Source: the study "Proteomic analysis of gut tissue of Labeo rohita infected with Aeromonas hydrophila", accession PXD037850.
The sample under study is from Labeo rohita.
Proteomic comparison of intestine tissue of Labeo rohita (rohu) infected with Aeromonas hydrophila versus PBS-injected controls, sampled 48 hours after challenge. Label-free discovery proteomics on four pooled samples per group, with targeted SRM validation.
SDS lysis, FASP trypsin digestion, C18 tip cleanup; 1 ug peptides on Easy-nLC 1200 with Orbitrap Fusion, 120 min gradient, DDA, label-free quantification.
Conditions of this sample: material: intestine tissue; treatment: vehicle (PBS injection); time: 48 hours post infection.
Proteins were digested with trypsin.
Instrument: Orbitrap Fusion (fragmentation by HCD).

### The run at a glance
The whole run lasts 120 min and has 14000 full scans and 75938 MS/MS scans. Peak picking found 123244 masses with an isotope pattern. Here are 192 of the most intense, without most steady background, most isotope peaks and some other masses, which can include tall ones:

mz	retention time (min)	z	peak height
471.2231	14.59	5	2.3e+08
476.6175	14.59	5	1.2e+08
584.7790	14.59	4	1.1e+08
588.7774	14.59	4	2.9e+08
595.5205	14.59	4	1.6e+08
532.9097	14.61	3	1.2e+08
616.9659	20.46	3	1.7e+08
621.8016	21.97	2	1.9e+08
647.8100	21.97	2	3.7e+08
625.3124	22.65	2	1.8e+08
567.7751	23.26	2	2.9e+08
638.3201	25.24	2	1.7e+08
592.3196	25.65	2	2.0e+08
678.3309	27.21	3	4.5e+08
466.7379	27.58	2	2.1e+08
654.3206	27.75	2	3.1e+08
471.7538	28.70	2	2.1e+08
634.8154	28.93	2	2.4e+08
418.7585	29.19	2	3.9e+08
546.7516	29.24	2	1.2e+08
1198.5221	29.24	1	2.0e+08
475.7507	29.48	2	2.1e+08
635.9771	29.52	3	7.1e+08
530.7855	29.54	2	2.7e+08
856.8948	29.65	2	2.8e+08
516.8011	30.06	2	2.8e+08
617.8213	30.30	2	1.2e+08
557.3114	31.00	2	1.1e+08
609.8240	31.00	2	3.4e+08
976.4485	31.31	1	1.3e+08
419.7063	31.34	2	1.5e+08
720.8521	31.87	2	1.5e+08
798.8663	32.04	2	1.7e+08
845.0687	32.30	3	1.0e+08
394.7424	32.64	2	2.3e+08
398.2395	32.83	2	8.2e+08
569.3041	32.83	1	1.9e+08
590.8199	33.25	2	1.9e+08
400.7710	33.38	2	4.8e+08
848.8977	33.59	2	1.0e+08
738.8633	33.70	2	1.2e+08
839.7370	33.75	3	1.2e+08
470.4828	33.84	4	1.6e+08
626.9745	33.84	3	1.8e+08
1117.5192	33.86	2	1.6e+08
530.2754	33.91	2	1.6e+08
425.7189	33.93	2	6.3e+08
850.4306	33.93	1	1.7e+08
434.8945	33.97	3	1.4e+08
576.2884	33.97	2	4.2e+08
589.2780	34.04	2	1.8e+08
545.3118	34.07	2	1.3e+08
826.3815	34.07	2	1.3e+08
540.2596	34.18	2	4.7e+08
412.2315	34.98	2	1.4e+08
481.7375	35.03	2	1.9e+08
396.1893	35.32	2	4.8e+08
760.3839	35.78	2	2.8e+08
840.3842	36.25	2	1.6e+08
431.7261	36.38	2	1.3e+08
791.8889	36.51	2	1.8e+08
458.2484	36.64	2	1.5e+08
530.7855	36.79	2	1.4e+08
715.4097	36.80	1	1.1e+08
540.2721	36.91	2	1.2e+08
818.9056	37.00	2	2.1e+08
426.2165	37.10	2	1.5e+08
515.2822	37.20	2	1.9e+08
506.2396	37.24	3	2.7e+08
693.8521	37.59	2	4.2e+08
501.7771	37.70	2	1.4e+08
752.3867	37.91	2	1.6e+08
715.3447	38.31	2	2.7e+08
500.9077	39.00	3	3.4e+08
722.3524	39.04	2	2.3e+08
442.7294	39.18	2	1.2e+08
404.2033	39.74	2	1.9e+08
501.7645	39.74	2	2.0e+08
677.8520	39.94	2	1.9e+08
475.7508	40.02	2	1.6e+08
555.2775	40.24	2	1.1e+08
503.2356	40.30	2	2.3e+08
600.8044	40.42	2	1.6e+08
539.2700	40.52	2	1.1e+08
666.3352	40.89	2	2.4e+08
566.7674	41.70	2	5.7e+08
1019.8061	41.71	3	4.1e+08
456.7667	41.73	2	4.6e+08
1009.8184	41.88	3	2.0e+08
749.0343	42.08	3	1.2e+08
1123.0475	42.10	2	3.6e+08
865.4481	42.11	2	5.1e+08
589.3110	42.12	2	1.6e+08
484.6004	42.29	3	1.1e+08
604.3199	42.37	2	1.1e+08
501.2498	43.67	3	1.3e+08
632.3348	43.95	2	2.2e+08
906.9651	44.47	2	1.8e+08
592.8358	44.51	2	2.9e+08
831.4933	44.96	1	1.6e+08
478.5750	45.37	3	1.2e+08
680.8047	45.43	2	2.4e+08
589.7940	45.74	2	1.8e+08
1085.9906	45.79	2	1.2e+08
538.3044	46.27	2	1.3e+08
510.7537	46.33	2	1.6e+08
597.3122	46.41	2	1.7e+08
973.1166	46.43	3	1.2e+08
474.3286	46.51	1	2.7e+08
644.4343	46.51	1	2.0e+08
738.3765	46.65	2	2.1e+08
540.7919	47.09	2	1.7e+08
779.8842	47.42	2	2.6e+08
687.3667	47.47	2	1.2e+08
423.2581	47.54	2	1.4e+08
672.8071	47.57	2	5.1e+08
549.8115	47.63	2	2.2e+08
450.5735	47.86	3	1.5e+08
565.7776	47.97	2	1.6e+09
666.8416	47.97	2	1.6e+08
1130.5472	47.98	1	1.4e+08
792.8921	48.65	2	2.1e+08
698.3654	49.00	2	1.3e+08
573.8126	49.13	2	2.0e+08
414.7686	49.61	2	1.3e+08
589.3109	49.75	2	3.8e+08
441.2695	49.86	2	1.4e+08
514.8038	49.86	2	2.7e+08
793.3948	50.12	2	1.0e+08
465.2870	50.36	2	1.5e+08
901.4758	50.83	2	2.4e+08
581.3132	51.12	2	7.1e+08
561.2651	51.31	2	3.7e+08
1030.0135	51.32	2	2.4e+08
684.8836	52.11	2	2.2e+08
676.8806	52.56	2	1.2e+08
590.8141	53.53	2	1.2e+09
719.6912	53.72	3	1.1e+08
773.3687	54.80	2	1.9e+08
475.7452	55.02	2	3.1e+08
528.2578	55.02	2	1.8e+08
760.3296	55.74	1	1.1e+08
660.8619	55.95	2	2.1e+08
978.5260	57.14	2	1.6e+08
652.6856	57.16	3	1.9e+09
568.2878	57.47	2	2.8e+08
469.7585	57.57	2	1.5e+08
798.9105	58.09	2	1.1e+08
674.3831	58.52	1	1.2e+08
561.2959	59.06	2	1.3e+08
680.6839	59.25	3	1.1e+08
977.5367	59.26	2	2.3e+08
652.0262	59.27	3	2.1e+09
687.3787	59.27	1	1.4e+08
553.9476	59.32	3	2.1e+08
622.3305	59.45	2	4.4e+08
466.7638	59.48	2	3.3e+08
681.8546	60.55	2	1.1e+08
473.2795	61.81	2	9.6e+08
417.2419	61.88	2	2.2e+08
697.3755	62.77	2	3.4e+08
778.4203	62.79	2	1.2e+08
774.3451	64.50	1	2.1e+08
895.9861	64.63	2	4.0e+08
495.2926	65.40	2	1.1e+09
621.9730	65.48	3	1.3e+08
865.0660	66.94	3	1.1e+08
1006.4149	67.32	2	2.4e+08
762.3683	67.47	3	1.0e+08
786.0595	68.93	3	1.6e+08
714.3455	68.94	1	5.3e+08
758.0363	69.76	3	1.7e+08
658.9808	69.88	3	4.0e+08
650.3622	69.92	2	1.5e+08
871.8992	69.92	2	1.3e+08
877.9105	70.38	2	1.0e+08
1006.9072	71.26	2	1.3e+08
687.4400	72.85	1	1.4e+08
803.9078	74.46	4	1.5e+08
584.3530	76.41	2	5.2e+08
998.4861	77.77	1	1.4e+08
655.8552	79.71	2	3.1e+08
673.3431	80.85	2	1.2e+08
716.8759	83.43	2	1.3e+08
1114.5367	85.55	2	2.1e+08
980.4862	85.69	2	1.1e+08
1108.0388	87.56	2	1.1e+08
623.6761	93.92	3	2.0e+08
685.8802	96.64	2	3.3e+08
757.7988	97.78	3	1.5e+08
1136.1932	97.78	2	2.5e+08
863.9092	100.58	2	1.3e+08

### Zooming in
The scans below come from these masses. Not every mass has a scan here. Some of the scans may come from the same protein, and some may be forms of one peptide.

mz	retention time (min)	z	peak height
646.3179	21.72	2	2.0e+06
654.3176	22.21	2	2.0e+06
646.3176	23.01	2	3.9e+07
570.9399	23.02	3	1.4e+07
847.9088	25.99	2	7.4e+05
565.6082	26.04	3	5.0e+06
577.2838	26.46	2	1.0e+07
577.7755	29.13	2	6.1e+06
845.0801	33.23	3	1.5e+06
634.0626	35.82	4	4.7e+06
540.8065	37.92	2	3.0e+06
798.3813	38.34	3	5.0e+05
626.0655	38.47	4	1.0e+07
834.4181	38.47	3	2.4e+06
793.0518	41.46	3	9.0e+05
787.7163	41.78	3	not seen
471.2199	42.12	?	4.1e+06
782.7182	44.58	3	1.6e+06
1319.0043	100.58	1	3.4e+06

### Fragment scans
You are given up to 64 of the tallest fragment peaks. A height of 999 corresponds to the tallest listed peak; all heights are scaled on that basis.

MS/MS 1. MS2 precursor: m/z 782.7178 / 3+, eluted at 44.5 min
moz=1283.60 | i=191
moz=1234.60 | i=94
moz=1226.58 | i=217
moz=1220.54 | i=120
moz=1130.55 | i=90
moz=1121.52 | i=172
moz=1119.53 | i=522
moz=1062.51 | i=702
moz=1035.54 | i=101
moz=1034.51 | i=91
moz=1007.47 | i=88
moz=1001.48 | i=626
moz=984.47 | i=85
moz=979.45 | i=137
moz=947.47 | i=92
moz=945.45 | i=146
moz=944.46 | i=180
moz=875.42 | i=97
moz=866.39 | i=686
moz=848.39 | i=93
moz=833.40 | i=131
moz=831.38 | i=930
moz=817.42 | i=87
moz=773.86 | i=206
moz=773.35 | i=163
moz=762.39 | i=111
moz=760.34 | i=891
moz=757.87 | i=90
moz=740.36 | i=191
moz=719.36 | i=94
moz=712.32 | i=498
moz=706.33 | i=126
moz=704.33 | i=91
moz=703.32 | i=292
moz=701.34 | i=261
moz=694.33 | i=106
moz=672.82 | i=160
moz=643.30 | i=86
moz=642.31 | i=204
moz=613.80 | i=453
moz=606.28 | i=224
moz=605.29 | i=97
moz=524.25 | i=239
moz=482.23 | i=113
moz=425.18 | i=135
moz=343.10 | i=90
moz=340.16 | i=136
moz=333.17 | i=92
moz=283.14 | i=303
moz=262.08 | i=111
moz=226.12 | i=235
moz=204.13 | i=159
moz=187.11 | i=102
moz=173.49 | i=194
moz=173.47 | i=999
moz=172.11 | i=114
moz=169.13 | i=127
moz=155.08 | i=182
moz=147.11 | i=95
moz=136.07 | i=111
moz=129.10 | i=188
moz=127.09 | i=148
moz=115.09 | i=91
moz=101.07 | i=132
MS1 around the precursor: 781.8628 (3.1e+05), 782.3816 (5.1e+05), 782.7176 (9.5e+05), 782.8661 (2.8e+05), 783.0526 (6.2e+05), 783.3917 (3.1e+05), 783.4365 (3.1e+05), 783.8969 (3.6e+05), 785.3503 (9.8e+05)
Interpretation: GDAGPKGEPGPVGPQGLAGPSGEEGK via the M+1 peak (0.99)
From: Collagen alpha-1(I) chain (H4Q32_017025, A0ABQ8M7K3)
Peak assignments: 101.07 is Q immonium, 127.09 is int(GP-CO), 129.10 is y1-H2O, 147.11 is y1, 155.08 is int(GP), 187.11 is y2-NH3, 204.13 is y2, 226.12 is int(PQ), 283.14 is b7-H2O²⁺, 333.17 is y3, 340.16 is int(GPQG), 482.23 is b11²⁺, 605.29 is y13-NH3²⁺, 613.80 is y13²⁺, 642.31 is y14²⁺, 672.82 is b15²⁺, 701.34 is b16²⁺, 703.32 is y7, 712.32 is b8, 740.36 is y16²⁺, 757.87 is b17²⁺, 760.34 is y8, 831.38 is y9, 848.39 is b10-H2O, 866.39 is b10, 944.46 is y10, 1001.48 is y11, 1034.51 is a12, 1062.51 is b12, 1119.53 is b13, 1226.58 is y13, 1283.60 is y14

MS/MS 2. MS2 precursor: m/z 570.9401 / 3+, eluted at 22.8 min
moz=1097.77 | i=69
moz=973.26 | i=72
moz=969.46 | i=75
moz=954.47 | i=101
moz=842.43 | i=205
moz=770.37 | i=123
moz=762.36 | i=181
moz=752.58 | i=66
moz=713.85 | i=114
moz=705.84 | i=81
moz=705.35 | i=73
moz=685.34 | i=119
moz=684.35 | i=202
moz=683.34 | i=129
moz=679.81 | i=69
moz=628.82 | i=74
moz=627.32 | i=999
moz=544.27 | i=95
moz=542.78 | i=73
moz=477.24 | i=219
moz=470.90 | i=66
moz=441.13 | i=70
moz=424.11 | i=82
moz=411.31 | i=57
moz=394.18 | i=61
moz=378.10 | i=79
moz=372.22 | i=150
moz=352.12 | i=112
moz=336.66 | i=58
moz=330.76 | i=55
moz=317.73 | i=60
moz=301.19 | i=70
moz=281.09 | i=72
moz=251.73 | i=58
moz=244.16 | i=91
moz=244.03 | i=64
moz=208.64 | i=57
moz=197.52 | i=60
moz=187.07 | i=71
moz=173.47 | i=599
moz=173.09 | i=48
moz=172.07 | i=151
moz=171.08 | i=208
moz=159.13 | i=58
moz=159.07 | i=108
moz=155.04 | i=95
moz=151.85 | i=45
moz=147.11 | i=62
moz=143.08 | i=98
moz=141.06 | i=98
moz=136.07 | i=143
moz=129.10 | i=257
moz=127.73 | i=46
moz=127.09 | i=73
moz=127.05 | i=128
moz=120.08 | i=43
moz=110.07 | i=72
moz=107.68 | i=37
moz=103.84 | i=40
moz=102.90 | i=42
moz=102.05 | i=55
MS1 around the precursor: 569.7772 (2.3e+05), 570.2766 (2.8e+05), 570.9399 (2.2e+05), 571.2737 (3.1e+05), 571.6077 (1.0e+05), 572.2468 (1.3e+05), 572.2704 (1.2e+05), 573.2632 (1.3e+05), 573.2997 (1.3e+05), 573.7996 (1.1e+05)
Interpretation: GNNGDP[+15.9949]GLQGP[+15.9949]KGDAGPK (0.35); something else (0.65)
From: Collagen alpha-1(I) chain (H4Q32_017025, A0ABQ8M7K3), if the peptide is right
Peak assignments: 129.10 is y1-H2O, 147.11 is y1, 155.04 is b2-NH3, 172.07 is b2, 244.16 is y2, 301.19 is y3, 372.22 is y4, 441.13 is b5-NH3, 477.24 is y10-NH3²⁺, 544.27 is y6, 627.32 is y13²⁺, 770.37 is y16²⁺, 842.43 is y9

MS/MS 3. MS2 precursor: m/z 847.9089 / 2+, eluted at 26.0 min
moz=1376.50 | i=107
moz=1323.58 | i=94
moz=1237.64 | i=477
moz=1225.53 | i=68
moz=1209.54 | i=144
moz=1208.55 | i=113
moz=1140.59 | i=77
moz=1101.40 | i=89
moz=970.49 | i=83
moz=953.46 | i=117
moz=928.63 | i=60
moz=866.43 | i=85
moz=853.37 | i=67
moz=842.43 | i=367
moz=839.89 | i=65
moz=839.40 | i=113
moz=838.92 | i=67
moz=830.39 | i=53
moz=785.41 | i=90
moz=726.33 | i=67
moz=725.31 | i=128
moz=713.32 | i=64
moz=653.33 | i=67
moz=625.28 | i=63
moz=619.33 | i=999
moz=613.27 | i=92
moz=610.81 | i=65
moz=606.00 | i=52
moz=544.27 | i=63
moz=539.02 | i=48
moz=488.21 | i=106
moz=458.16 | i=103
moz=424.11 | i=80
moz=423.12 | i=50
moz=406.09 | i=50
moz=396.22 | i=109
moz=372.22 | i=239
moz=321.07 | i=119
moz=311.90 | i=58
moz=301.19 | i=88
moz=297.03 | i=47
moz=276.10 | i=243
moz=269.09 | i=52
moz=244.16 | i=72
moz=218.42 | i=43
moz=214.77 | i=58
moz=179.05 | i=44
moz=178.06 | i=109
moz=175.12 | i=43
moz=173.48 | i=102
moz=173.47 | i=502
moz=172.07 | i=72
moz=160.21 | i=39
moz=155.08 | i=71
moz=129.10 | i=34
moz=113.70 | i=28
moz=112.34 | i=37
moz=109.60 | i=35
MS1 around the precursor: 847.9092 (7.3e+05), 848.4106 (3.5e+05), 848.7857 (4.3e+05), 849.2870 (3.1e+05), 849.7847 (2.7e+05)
Interpretation: GNNGDPGLQGP[+15.9949]KGDAGPK (0.75); something else (0.25)
From: Collagen alpha-1(I) chain (H4Q32_017025, A0ABQ8M7K3), if the peptide is right
Peak assignments: 129.10 is y1-H2O, 155.08 is int(PG), 172.07 is b2, 244.16 is y2, 269.09 is b3-NH3, 301.19 is y3, 372.22 is y4, 458.16 is b5, 544.27 is y6, 610.81 is y13-NH3²⁺, 619.33 is y13²⁺, 725.31 is b8, 726.33 is b16²⁺, 785.41 is y8, 842.43 is y9, 853.37 is b9, 953.46 is y10-NH3, 970.49 is y10, 1140.59 is y12, 1208.55 is b13, 1237.64 is y13, 1323.58 is b14

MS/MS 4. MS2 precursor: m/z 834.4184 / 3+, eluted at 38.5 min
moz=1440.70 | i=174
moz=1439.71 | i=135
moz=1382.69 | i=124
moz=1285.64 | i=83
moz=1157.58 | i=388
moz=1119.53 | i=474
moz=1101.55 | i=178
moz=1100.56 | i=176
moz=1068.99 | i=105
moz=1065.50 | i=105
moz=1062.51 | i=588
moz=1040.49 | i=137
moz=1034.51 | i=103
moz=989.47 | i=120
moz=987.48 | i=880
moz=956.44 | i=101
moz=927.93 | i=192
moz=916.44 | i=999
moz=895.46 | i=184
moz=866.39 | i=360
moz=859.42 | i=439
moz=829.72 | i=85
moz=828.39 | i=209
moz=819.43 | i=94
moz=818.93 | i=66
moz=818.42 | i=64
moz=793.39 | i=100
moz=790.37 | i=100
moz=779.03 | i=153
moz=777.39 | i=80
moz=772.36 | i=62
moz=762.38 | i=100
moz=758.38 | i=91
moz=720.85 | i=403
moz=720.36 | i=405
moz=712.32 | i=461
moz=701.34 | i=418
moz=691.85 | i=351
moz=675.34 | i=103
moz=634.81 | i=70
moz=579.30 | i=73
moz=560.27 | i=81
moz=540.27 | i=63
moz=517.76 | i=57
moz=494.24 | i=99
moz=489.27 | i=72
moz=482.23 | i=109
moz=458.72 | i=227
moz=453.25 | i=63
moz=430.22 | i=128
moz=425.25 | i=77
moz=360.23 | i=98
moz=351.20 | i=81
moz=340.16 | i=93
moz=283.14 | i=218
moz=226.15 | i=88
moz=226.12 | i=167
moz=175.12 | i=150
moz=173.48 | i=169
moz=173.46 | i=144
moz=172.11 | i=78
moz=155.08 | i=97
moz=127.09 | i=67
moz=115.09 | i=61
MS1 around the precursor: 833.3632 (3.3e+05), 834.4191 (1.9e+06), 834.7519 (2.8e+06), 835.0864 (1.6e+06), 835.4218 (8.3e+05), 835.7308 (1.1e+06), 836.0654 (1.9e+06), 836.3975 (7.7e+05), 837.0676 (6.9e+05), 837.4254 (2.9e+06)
Interpretation: GDAGPKGEPGPVGPQGLAGPSGEEGKR (0.99)
From: Collagen alpha-1(I) chain (H4Q32_017025, A0ABQ8M7K3)
Peak assignments: 127.09 is int(GP-CO), 155.08 is int(GP), 172.11 is y3-NH3²⁺, 175.12 is y1, 226.12 is int(PQ), 226.15 is int(PK), 283.14 is b7-H2O²⁺, 340.16 is int(GPQG), 351.20 is int(PGPV), 360.23 is y3, 430.22 is y8²⁺, 458.72 is y9²⁺, 482.23 is b11²⁺, 489.27 is y4, 494.24 is y10²⁺, 560.27 is b13²⁺, 579.30 is y12²⁺, 634.81 is y13-NH3²⁺, 675.34 is y6, 691.85 is y14²⁺, 701.34 is b16²⁺, 712.32 is b8, 720.36 is y15²⁺, 793.39 is b18²⁺, 818.42 is y17²⁺, 859.42 is y8, 866.39 is b10, 895.46 is y19²⁺, 916.44 is y9, 987.48 is y10, 1062.51 is b12, 1100.56 is y11, 1119.53 is b13, 1157.58 is y12, 1285.64 is y13, 1382.69 is y14, 1439.71 is y15

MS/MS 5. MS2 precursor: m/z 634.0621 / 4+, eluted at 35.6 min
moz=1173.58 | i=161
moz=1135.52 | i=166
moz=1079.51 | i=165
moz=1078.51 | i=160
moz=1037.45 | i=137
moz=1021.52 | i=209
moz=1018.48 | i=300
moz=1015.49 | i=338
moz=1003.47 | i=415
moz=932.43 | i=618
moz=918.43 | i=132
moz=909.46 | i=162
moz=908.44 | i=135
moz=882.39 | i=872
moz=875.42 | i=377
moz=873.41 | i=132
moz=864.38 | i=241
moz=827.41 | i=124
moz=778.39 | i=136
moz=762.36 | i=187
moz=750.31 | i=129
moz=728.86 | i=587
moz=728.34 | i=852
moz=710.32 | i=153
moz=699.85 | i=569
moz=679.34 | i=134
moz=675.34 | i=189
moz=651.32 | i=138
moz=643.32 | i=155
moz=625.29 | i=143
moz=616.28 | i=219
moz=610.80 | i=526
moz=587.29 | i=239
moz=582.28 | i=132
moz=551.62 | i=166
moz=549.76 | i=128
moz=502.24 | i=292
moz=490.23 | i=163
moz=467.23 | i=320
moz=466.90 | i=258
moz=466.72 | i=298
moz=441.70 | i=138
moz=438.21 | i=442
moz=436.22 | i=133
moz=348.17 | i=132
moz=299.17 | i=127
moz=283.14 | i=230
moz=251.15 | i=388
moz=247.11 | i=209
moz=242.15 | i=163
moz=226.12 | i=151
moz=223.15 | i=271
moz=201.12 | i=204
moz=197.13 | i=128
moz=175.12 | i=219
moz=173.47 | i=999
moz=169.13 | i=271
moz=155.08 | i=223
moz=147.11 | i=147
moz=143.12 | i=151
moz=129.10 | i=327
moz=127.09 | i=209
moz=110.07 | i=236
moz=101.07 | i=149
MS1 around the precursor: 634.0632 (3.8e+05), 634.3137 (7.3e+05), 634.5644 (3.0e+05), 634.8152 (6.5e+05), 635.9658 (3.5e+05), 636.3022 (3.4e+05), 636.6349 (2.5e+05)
Interpretation: GDAGPKGEP[+15.9949]GPVGPQGLAGP[+15.9949]SGEEGKR (0.35); something else (0.65)
From: Collagen alpha-1(I) chain (H4Q32_017025, A0ABQ8M7K3), if the peptide is right
Peak assignments: 101.07 is Q immonium, 175.12 is y1, 226.12 is int(AGP), 242.15 is int(GLA), 283.14 is b7-H2O²⁺, 299.17 is int(QGL), 438.21 is y8²⁺, 441.70 is b10²⁺, 466.72 is y9²⁺, 466.90 is y14³⁺, 467.23 is y14³⁺ isotope, 490.23 is b11²⁺, 502.24 is y10²⁺, 587.29 is y12²⁺, 651.32 is y13²⁺, 675.34 is y6, 699.85 is y14²⁺, 864.38 is b10-H2O, 875.42 is y8, 882.39 is b10, 932.43 is y9, 1003.47 is y10, 1078.51 is b12, 1079.51 is b12 isotope, 1135.52 is b13, 1173.58 is y12

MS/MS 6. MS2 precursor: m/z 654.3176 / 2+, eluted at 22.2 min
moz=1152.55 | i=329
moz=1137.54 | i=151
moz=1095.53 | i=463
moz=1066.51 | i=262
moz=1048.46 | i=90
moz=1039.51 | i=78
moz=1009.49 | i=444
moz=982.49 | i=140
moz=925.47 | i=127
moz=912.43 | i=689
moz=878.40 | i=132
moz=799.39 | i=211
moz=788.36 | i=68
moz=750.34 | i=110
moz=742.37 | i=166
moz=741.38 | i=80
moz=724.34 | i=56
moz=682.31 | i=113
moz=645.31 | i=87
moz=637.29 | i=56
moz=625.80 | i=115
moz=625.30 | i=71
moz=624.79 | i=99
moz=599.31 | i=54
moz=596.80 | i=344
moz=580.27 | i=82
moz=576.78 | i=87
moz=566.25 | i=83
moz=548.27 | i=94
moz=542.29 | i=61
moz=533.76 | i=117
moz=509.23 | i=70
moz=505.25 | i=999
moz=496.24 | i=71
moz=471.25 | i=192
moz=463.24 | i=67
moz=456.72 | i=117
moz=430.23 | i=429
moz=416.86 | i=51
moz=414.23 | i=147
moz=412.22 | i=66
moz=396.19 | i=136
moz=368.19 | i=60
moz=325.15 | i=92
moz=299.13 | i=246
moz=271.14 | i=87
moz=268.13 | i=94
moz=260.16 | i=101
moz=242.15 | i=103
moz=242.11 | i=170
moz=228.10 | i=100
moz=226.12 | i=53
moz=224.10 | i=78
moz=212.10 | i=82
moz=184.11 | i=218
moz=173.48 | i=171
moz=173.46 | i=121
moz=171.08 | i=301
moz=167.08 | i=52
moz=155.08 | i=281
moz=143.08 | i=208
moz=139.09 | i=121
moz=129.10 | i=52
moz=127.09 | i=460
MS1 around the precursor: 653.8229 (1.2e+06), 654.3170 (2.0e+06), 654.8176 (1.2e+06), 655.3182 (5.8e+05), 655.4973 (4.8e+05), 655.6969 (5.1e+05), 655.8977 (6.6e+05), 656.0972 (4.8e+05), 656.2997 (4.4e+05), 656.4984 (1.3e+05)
Interpretation: GP[+15.9949]AGPP[+15.9949]GPSGAP[+15.9949]GP[+15.9949]K (0.75); something else (0.25)
From: Collagen alpha-1(I) chain (H4Q32_017025, A0ABQ8M7K3), if the peptide is right
Peak assignments: 127.09 is int(GP-CO), 129.10 is y1-H2O, 143.08 is a2, 155.08 is int(GP), 171.08 is b2, 224.10 is b3-H2O, 226.12 is int(AGP), 242.11 is b3, 242.15 is y2-H2O, 260.16 is y2, 268.13 is int(GPP[+15.9949]), 271.14 is a4, 299.13 is b4, 325.15 is int(GPP[+15.9949]G), 368.19 is a5, 396.19 is b5, 412.22 is y4-H2O, 430.23 is y4, 456.72 is y10²⁺, 496.24 is y11-H2O²⁺, 505.25 is y11²⁺, 509.23 is b6, 533.76 is y12²⁺, 566.25 is b7, 625.80 is y14²⁺, 645.31 is p-H2O²⁺, 742.37 is y8, 750.34 is b9, 799.39 is y9, 878.40 is b11, 912.43 is y10, 1009.49 is y11, 1048.46 is b13, 1066.51 is y12, 1137.54 is y13

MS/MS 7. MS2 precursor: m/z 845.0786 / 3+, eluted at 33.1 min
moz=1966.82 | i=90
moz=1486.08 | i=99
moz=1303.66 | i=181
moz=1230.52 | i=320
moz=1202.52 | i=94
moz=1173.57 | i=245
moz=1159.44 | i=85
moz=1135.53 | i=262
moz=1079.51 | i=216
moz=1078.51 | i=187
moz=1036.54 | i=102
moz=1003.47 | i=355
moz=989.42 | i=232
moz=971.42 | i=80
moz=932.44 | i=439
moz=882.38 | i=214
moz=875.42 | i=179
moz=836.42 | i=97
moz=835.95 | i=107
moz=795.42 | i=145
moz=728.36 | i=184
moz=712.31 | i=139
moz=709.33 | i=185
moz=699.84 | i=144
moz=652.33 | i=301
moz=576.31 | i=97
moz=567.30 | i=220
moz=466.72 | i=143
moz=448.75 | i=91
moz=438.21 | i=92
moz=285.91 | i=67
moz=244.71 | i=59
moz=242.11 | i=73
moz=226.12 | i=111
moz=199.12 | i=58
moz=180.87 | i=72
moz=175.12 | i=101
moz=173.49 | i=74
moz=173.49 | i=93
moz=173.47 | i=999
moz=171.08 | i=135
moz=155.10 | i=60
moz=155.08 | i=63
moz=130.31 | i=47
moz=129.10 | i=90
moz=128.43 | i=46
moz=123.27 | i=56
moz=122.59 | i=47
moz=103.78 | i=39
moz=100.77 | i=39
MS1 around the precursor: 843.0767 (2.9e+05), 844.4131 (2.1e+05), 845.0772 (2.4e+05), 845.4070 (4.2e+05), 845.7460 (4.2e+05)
Interpretation: GDAGPKGEP[+15.9949]GPVGPQGLAGP[+15.9949]SGEEGKR (0.40); something else (0.60)
From: Collagen alpha-1(I) chain (H4Q32_017025, A0ABQ8M7K3), if the peptide is right
Peak assignments: 175.12 is y1, 226.12 is int(AGP), 242.11 is int(AGP[+15.9949]), 438.21 is y8²⁺, 466.72 is y9²⁺, 699.84 is y14²⁺, 709.33 is b16²⁺, 712.31 is b8, 728.36 is y15²⁺, 875.42 is y8, 882.38 is b10, 932.44 is y9, 1003.47 is y10, 1078.51 is b12, 1079.51 is b12 isotope, 1135.53 is b13, 1173.57 is y12

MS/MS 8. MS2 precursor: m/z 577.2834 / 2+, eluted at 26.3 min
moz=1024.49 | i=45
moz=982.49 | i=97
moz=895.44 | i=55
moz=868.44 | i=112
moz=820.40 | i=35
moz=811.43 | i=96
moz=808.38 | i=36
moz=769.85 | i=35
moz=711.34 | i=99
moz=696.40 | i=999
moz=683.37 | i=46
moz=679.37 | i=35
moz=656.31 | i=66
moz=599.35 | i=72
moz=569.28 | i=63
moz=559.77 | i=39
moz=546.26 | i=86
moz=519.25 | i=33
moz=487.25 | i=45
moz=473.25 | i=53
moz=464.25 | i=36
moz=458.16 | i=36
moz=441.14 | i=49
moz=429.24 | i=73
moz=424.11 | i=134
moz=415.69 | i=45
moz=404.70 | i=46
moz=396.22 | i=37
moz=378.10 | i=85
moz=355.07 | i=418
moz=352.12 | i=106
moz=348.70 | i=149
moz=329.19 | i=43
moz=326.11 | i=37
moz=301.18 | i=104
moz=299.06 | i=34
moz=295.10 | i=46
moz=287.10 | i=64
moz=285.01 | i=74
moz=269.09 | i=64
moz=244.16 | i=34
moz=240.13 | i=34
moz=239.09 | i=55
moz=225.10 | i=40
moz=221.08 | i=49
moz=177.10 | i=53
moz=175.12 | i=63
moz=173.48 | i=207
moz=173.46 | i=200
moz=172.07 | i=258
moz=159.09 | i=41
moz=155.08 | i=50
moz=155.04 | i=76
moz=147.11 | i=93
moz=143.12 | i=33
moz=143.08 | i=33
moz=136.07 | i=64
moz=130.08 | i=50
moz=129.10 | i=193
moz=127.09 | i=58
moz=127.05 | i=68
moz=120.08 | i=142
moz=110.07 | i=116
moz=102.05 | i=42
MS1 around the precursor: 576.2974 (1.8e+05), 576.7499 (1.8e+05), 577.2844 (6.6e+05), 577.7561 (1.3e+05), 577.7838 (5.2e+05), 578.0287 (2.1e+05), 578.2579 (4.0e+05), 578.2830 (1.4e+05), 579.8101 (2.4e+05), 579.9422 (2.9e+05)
Interpretation: GNNGDPGLQGPK (0.99)
From: Collagen alpha-1(I) chain (H4Q32_017025, A0ABQ8M7K3)
Peak assignments: 127.09 is int(PG-CO), 129.10 is y1-H2O, 130.08 is y1-NH3, 147.11 is y1, 155.04 is b2-NH3, 155.08 is int(PG), 172.07 is b2, 244.16 is y2, 269.09 is b3-NH3, 287.10 is int(NGD), 301.18 is y3, 326.11 is b4-NH3, 348.70 is y7²⁺, 396.22 is int(PGLQ), 429.24 is y4, 441.14 is b5-NH3, 458.16 is b5, 599.35 is y6, 679.37 is y7-NH3, 696.40 is y7, 811.43 is y8, 868.44 is y9, 982.49 is y10

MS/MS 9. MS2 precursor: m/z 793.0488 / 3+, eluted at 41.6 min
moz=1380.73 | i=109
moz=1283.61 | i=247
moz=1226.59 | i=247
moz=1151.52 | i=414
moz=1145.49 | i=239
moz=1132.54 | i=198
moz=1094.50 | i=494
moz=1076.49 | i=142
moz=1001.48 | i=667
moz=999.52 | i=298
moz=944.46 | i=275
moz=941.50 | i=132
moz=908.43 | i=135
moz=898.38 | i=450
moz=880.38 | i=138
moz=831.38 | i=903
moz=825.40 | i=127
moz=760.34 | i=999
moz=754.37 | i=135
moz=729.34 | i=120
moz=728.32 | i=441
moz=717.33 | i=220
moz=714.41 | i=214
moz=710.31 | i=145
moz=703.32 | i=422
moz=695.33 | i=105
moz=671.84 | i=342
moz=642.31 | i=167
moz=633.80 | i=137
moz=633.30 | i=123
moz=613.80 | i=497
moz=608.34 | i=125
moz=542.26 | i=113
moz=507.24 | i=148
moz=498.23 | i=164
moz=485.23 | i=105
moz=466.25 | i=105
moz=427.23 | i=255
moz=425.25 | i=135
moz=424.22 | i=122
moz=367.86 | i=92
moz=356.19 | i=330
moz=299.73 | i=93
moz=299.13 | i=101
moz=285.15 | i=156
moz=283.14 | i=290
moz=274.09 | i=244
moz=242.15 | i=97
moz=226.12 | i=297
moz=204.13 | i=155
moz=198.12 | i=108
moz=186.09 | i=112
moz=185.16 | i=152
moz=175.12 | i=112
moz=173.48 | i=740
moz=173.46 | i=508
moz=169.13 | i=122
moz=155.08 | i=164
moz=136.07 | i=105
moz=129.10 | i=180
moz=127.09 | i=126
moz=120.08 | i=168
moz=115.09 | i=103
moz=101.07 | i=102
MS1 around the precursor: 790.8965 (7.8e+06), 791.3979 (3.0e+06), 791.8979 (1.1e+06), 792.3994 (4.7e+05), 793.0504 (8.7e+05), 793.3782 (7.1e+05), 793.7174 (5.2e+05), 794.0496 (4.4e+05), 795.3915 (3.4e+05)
Interpretation: GDAGP[+15.9949]KGEP[+15.9949]GPVGPQGLAGPSGEEGK (0.35); something else (0.65)
From: Collagen alpha-1(I) chain (H4Q32_017025, A0ABQ8M7K3), if the peptide is right
Peak assignments: 101.07 is Q immonium, 127.09 is int(GP-CO), 129.10 is y1-H2O, 155.08 is int(GP), 186.09 is int(QG), 198.12 is int(PQ-CO), 204.13 is y2, 226.12 is int(PQ), 242.15 is int(P[+15.9949]K), 283.14 is int(GPQ), 299.13 is int(GPSG), 356.19 is int(GP[+15.9949]KG), 498.23 is b11²⁺, 542.26 is b6, 613.80 is y13²⁺, 633.30 is y14-H2O²⁺, 633.80 is y14-NH3²⁺, 642.31 is y14²⁺, 703.32 is y7, 710.31 is b8-H2O, 717.33 is b16²⁺, 728.32 is b8, 760.34 is y8, 825.40 is y18²⁺, 831.38 is y9, 880.38 is b10-H2O, 898.38 is b10, 944.46 is y10, 1001.48 is y11, 1076.49 is b12-H2O, 1094.50 is b12, 1151.52 is b13, 1226.59 is y13, 1283.61 is y14

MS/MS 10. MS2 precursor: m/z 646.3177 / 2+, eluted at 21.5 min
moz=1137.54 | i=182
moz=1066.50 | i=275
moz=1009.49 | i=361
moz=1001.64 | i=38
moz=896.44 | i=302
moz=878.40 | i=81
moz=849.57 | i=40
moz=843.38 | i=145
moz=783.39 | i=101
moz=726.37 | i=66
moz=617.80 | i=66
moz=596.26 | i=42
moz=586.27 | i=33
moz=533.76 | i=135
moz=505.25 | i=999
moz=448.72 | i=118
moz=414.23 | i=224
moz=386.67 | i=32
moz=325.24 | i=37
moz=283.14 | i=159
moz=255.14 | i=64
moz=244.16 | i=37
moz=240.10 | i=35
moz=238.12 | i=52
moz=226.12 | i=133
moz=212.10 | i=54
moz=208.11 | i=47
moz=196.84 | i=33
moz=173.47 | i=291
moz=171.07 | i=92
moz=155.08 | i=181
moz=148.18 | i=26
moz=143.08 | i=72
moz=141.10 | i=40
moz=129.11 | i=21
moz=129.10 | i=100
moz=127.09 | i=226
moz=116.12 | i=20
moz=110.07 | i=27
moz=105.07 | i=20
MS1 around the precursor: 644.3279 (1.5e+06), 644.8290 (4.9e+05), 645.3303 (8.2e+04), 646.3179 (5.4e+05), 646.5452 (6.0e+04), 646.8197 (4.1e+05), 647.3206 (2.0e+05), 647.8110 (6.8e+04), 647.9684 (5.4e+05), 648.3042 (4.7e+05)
Interpretation: GPAGP[+15.9949]P[+15.9949]GPSGAP[+15.9949]GPK (0.75); something else (0.25)
From: Collagen alpha-1(I) chain (H4Q32_017025, A0ABQ8M7K3), if the peptide is right
Peak assignments: 127.09 is a2, 129.10 is y1-H2O, 143.08 is int(GP[+15.9949]-CO), 155.08 is b2, 171.07 is int(GP[+15.9949]), 208.11 is b3-H2O, 226.12 is b3, 244.16 is y2, 255.14 is a4, 283.14 is b4, 414.23 is y4, 448.72 is y10²⁺, 505.25 is y11²⁺, 533.76 is y12²⁺, 617.80 is y14²⁺, 726.37 is y8, 783.39 is y9, 878.40 is b11, 896.44 is y10, 1009.49 is y11, 1066.50 is y12, 1137.54 is y13

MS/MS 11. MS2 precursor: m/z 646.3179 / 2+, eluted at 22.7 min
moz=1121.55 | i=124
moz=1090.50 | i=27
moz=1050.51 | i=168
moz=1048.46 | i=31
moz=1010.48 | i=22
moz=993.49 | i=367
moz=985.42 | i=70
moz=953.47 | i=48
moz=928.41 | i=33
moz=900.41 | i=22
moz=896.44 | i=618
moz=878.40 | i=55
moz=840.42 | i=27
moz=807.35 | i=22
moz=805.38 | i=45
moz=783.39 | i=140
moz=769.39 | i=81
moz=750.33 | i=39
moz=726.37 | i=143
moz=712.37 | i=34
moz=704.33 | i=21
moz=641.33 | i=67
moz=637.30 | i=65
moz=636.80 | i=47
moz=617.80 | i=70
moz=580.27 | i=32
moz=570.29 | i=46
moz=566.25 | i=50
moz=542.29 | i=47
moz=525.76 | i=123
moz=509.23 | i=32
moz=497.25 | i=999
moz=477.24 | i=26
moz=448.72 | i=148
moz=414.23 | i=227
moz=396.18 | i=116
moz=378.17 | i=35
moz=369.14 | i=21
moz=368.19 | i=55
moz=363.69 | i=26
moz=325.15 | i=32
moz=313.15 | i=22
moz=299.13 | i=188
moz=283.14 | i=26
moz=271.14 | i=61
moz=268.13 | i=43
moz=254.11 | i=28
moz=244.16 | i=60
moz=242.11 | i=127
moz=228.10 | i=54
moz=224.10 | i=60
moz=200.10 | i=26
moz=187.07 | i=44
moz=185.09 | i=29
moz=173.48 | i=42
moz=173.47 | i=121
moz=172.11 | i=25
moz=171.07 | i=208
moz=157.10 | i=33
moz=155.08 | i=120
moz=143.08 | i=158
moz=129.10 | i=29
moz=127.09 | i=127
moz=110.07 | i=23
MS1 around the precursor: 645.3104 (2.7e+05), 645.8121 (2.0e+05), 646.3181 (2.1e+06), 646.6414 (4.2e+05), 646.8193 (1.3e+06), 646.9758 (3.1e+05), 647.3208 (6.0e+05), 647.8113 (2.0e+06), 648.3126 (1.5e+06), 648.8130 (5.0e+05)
Interpretation: GP[+15.9949]AGPP[+15.9949]GPSGAP[+15.9949]GPK (0.75); something else (0.25)
From: Collagen alpha-1(I) chain (H4Q32_017025, A0ABQ8M7K3), if the peptide is right
Peak assignments: 127.09 is int(GP-CO), 129.10 is y1-H2O, 143.08 is a2, 155.08 is int(GP), 157.10 is int(P[+15.9949]A-CO), 171.07 is b2, 185.09 is int(P[+15.9949]A), 224.10 is b3-H2O, 242.11 is b3, 244.16 is y2, 268.13 is int(GPP[+15.9949]), 271.14 is a4, 299.13 is b4, 313.15 is int(PSGA), 325.15 is int(GPP[+15.9949]G), 363.69 is y8²⁺, 368.19 is a5, 378.17 is b5-H2O, 396.18 is b5, 414.23 is y4, 448.72 is y10²⁺, 497.25 is y11²⁺, 509.23 is b6, 525.76 is y12²⁺, 542.29 is y6, 566.25 is b7, 617.80 is y14²⁺, 726.37 is y8, 750.33 is b9, 783.39 is y9, 807.35 is b10, 878.40 is b11, 896.44 is y10, 993.49 is y11, 1048.46 is b13, 1050.51 is y12, 1121.55 is y13

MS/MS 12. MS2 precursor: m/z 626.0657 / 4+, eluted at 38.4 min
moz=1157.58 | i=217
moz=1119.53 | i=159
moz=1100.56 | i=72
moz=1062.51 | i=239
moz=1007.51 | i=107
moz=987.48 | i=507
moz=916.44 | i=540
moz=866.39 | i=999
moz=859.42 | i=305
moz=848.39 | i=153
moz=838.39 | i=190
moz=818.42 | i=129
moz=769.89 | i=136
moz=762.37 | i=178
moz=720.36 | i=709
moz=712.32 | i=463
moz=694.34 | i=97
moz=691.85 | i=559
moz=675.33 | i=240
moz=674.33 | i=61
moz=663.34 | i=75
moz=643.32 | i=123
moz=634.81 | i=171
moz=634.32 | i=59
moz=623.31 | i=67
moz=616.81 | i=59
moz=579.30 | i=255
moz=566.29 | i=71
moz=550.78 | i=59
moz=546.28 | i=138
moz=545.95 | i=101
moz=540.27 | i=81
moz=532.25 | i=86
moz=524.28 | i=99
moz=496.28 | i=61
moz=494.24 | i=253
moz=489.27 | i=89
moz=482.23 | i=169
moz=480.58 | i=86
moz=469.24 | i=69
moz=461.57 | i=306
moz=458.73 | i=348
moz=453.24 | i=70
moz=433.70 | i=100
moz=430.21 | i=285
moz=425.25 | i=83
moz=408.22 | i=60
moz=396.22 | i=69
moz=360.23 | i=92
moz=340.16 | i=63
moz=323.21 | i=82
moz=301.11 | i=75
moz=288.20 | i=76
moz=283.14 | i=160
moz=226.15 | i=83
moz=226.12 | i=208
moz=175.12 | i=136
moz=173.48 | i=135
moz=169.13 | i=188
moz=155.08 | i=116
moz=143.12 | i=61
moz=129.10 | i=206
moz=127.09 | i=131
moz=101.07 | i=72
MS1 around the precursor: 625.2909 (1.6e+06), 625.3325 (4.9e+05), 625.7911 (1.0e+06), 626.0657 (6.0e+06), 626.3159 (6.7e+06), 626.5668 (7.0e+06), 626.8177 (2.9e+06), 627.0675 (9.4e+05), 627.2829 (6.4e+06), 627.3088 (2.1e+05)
Same neutral mass as scan 4, in a different charge state and at about the same time. Recurring here: scan 4's y10, y10²⁺, y11, y12, y12²⁺, y14²⁺, y15²⁺ and y17²⁺.
Interpretation: GDAGPKGEPGPVGPQGLAGPSGEEGKR (0.99)
From: Collagen alpha-1(I) chain (H4Q32_017025, A0ABQ8M7K3)
Peak assignments: 101.07 is Q immonium, 127.09 is int(GP-CO), 155.08 is int(GP), 175.12 is y1, 226.12 is int(PQ), 226.15 is int(PK), 283.14 is b7-H2O²⁺, 301.11 is b4, 340.16 is int(GPQG), 360.23 is y3, 408.22 is int(PGPVG), 430.21 is y8²⁺, 433.70 is b10²⁺, 458.73 is y9²⁺, 461.57 is y14³⁺, 480.58 is y15³⁺, 482.23 is b11²⁺, 489.27 is y4, 494.24 is y10²⁺, 524.28 is int(PQGLAG), 545.95 is y17³⁺, 546.28 is y17³⁺ isotope, 550.78 is y11²⁺, 566.29 is int(PKGEPG), 579.30 is y12²⁺, 634.32 is y13-H2O²⁺, 634.81 is y13-NH3²⁺, 643.32 is y13²⁺, 675.33 is y6, 691.85 is y14²⁺, 712.32 is b8, 720.36 is y15²⁺, 762.37 is y7, 769.89 is y16²⁺, 818.42 is y17²⁺, 848.39 is b10-H2O, 859.42 is y8, 866.39 is b10, 916.44 is y9, 987.48 is y10, 1062.51 is b12, 1100.56 is y11, 1119.53 is b13, 1157.58 is y12

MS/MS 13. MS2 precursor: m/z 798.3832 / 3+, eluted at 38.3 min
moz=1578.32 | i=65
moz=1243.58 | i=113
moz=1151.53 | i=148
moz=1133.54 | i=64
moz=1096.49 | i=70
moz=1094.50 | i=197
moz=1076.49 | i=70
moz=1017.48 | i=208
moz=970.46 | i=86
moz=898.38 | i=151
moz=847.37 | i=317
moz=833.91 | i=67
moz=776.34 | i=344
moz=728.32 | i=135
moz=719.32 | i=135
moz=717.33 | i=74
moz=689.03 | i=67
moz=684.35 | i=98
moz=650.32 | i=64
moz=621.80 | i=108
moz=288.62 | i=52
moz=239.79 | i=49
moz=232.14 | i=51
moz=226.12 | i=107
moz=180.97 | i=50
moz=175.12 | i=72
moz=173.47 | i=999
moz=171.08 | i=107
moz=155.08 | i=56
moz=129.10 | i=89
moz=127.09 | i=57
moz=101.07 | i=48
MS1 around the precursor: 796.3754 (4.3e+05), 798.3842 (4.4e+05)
Interpretation: GDAGP[+15.9949]KGEP[+15.9949]GPVGPQGLAGP[+15.9949]SGEEGK (0.35); something else (0.65)
From: Collagen alpha-1(I) chain (H4Q32_017025, A0ABQ8M7K3), if the peptide is right
Peak assignments: 101.07 is Q immonium, 127.09 is int(GP-CO), 129.10 is y1-H2O, 155.08 is int(GP), 171.08 is int(GP[+15.9949]), 226.12 is int(PQ), 621.80 is y13²⁺, 650.32 is y14²⁺, 717.33 is b16²⁺, 719.32 is y7, 728.32 is b8, 776.34 is y8, 847.37 is y9, 898.38 is b10, 1017.48 is y11, 1076.49 is b12-H2O, 1094.50 is b12, 1151.53 is b13

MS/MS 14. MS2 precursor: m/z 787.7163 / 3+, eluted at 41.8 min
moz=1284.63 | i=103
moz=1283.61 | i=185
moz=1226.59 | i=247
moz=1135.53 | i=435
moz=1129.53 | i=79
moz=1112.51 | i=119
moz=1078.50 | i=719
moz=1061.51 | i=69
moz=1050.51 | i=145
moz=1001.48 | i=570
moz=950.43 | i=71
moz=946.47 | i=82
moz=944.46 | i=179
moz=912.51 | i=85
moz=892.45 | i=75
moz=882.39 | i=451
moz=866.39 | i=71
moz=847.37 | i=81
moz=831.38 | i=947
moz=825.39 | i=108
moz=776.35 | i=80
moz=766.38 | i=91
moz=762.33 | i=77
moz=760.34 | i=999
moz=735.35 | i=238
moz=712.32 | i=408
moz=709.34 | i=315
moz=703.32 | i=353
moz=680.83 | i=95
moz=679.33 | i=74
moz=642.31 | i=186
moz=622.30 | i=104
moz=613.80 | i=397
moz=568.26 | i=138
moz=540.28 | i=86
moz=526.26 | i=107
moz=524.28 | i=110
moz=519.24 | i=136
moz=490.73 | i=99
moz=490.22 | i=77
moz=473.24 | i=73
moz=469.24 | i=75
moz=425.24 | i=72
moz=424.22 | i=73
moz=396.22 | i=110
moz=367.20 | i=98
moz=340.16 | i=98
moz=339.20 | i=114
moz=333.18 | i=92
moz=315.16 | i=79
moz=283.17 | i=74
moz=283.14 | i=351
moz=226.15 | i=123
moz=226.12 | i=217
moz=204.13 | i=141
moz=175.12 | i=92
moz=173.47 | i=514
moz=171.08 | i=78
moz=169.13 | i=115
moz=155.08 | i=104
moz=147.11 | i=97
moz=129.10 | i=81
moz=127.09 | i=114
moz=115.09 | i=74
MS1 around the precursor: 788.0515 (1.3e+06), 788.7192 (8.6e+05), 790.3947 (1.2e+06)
Relative to scan 4, this peptide measures about 140.11 Da lighter. The peaks in common include scan 4's b8. Moved by the same mass, divided by the ion's charge: that scan's b13²⁺ to 490.22 (b11²⁺ here), y19²⁺ to 825.39 (y18²⁺ here).
Interpretation: GDAGPKGEP[+15.9949]GPVGPQGLAGPSGEEGK (0.75); something else (0.25)
From: Collagen alpha-1(I) chain (H4Q32_017025, A0ABQ8M7K3), if the peptide is right
Peak assignments: 127.09 is int(GP-CO), 129.10 is y1-H2O, 147.11 is y1, 155.08 is int(GP), 171.08 is int(P[+15.9949]G), 204.13 is y2, 226.12 is int(PQ), 226.15 is int(PK), 283.14 is b7-H2O²⁺, 315.16 is y3-H2O, 333.18 is y3, 339.20 is int(LAGP), 367.20 is int(P[+15.9949]GPV), 396.22 is int(PQGL), 490.22 is b11²⁺, 519.24 is y5, 524.28 is int(PQGLAG), 526.26 is b6, 568.26 is b13²⁺, 613.80 is y13²⁺, 642.31 is y14²⁺, 680.83 is b15²⁺, 703.32 is y7, 709.34 is b16²⁺, 712.32 is b8, 760.34 is y8, 825.39 is y18²⁺, 831.38 is y9, 882.39 is b10, 944.46 is y10, 1001.48 is y11, 1050.51 is y23-H2O²⁺, 1078.50 is b12, 1112.51 is y12-NH3, 1129.53 is y12, 1135.53 is b13, 1226.59 is y13, 1283.61 is y14

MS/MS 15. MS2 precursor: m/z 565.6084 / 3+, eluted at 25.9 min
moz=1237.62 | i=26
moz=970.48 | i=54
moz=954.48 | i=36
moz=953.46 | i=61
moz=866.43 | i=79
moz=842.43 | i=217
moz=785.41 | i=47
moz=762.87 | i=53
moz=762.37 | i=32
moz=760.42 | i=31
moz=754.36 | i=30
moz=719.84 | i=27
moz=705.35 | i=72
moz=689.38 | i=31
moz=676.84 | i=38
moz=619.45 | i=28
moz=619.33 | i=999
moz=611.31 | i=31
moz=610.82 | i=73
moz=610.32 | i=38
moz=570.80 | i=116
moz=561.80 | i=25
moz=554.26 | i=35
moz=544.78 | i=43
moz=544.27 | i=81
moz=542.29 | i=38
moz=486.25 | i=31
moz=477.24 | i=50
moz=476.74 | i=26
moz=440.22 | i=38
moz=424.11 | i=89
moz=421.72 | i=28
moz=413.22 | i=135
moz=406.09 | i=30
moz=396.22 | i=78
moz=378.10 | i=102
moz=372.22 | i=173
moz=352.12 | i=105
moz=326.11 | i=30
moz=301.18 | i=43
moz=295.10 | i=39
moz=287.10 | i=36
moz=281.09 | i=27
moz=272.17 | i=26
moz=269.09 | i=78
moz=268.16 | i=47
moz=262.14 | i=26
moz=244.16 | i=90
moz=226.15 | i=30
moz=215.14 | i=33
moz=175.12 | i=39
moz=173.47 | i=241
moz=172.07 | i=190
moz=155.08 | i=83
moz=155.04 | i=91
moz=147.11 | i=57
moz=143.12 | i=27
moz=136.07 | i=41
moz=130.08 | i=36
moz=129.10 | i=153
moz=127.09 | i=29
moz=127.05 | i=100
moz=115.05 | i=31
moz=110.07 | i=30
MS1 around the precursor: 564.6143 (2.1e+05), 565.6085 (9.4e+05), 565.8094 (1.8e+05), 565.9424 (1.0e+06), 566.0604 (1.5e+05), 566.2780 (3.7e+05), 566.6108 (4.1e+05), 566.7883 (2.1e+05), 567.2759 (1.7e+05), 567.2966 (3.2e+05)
Relative to scan 8, the neutral mass is about 541.25 Da heavier. Recurring here: scan 8's b2, y1, y2 and y3. Shifted by that mass, divided by the ion's charge: scan 8's y4 to 970.48 (y10 here), y7²⁺ to 619.33 (y13²⁺ here).
Interpretation: GNNGDPGLQGP[+15.9949]KGDAGPK (0.75); something else (0.25)
From: Collagen alpha-1(I) chain (H4Q32_017025, A0ABQ8M7K3), if the peptide is right
Peak assignments: 127.09 is int(PG-CO), 129.10 is y1-H2O, 130.08 is y1-NH3, 147.11 is y1, 155.04 is b2-NH3, 155.08 is int(PG), 172.07 is b2, 226.15 is y2-H2O, 244.16 is y2, 268.16 is int(PGL), 269.09 is b3-NH3, 287.10 is int(NGD), 301.18 is y3, 326.11 is b4-NH3, 372.22 is y4, 396.22 is int(PGLQ), 421.72 is y9²⁺, 476.74 is y10-H2O²⁺, 477.24 is y10-NH3²⁺, 542.29 is y11²⁺, 544.27 is y6, 570.80 is y12²⁺, 610.32 is y13-H2O²⁺, 619.33 is y13²⁺, 676.84 is y14²⁺, 705.35 is y15²⁺, 762.37 is y16²⁺, 762.87 is y16²⁺ isotope, 785.41 is y8, 842.43 is y9, 953.46 is y10-NH3, 970.48 is y10

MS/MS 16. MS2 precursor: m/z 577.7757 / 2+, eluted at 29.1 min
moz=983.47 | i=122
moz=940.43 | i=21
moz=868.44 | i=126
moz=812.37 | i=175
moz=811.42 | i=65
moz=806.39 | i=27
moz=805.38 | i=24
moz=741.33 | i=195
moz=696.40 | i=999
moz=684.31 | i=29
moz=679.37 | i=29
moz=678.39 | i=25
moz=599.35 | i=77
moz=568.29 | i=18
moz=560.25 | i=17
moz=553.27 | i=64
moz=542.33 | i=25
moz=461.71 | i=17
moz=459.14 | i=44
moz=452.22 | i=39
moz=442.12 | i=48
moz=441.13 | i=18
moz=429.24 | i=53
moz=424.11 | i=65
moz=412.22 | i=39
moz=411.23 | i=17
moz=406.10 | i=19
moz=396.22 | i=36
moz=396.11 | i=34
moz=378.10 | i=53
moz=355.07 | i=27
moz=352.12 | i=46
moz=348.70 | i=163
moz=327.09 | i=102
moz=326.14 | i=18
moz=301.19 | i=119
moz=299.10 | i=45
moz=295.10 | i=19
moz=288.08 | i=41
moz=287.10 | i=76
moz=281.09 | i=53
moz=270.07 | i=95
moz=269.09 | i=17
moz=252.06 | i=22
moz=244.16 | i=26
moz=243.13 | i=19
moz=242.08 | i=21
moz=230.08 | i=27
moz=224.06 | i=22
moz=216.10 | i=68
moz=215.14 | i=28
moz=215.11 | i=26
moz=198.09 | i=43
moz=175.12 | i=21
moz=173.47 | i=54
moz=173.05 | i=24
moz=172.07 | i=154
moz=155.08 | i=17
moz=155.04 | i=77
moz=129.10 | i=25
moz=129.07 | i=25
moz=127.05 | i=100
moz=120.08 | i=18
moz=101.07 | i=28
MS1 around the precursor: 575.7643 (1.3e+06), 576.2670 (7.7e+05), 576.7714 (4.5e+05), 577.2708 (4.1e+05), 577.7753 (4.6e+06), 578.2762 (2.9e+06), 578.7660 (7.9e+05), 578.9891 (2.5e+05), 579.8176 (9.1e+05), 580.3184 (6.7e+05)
Against scan 8, the neutral mass is about 0.98 Da heavier. Recurring here: that scan's y2, y3, y4, y6, y7, y7²⁺, y8 and y9. Moved by the same mass: scan 8's b5 to 459.14, y10 to 983.47.
Interpretation: GNN[+0.9840]GDPGLQGPK (0.99)
From: Collagen alpha-1(I) chain (H4Q32_017025, A0ABQ8M7K3)
Peak assignments: 101.07 is Q immonium, 129.10 is y1-H2O, 155.04 is b2-NH3, 155.08 is int(PG), 172.07 is b2, 173.05 is int(N[+0.9840]G), 230.08 is int(NN[+0.9840]), 244.16 is y2, 269.09 is b3-H2O, 270.07 is b3-NH3, 287.10 is b3, 288.08 is int(N[+0.9840]GD), 301.19 is y3, 327.09 is b4-NH3, 348.70 is y7²⁺, 396.22 is int(PGLQ), 411.23 is y4-H2O, 412.22 is y4-NH3, 429.24 is y4, 441.13 is b5-H2O, 442.12 is b5-NH3, 459.14 is b5, 542.33 is y5, 599.35 is y6, 679.37 is y7-NH3, 696.40 is y7, 811.42 is y8, 868.44 is y9, 983.47 is y10

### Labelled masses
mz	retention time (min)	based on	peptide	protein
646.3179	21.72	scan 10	GPAGP[+15.9949]P[+15.9949]GPSGAP[+15.9949]GPK (uncertain)	Collagen alpha-1(I) chain (A0ABQ8M7K3), if the peptide is right
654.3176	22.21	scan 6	GP[+15.9949]AGPP[+15.9949]GPSGAP[+15.9949]GP[+15.9949]K (uncertain)	Collagen alpha-1(I) chain (A0ABQ8M7K3), if the peptide is right
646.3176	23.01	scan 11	GP[+15.9949]AGPP[+15.9949]GPSGAP[+15.9949]GPK (uncertain)	Collagen alpha-1(I) chain (A0ABQ8M7K3), if the peptide is right
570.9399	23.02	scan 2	GNNGDP[+15.9949]GLQGP[+15.9949]KGDAGPK (only a guess)	Collagen alpha-1(I) chain (A0ABQ8M7K3), if the peptide is right
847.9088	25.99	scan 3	GNNGDPGLQGP[+15.9949]KGDAGPK (uncertain)	Collagen alpha-1(I) chain (A0ABQ8M7K3), if the peptide is right
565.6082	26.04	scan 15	GNNGDPGLQGP[+15.9949]KGDAGPK (uncertain)	Collagen alpha-1(I) chain (A0ABQ8M7K3), if the peptide is right
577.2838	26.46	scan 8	GNNGDPGLQGPK	Collagen alpha-1(I) chain (A0ABQ8M7K3)
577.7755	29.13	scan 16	GNN[+0.9840]GDPGLQGPK	Collagen alpha-1(I) chain (A0ABQ8M7K3)
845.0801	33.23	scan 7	GDAGPKGEP[+15.9949]GPVGPQGLAGP[+15.9949]SGEEGKR (only a guess)	Collagen alpha-1(I) chain (A0ABQ8M7K3), if the peptide is right
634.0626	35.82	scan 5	GDAGPKGEP[+15.9949]GPVGPQGLAGP[+15.9949]SGEEGKR (only a guess)	Collagen alpha-1(I) chain (A0ABQ8M7K3), if the peptide is right
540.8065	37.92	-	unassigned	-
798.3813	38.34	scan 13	GDAGP[+15.9949]KGEP[+15.9949]GPVGPQGLAGP[+15.9949]SGEEGK (only a guess)	Collagen alpha-1(I) chain (A0ABQ8M7K3), if the peptide is right
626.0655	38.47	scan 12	GDAGPKGEPGPVGPQGLAGPSGEEGKR	Collagen alpha-1(I) chain (A0ABQ8M7K3)
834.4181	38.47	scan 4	GDAGPKGEPGPVGPQGLAGPSGEEGKR	Collagen alpha-1(I) chain (A0ABQ8M7K3)
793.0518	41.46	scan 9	GDAGP[+15.9949]KGEP[+15.9949]GPVGPQGLAGPSGEEGK (only a guess)	Collagen alpha-1(I) chain (A0ABQ8M7K3), if the peptide is right
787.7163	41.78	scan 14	GDAGPKGEP[+15.9949]GPVGPQGLAGPSGEEGK (uncertain)	Collagen alpha-1(I) chain (A0ABQ8M7K3), if the peptide is right
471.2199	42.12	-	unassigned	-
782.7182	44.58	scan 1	GDAGPKGEPGPVGPQGLAGPSGEEGK via the M+1 peak	Collagen alpha-1(I) chain (A0ABQ8M7K3)
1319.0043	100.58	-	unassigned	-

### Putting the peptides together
- Scans 1, 4, 8, 12 and 16: 3 peptides of Collagen alpha-1(I) chain (H4Q32_017025, A0ABQ8M7K3). These scans cover residues 412-450 of its 1468 residues. Scans 2, 3, 5, 6, 7, 9, 10, 11, 13, 14 and 15 may belong here too.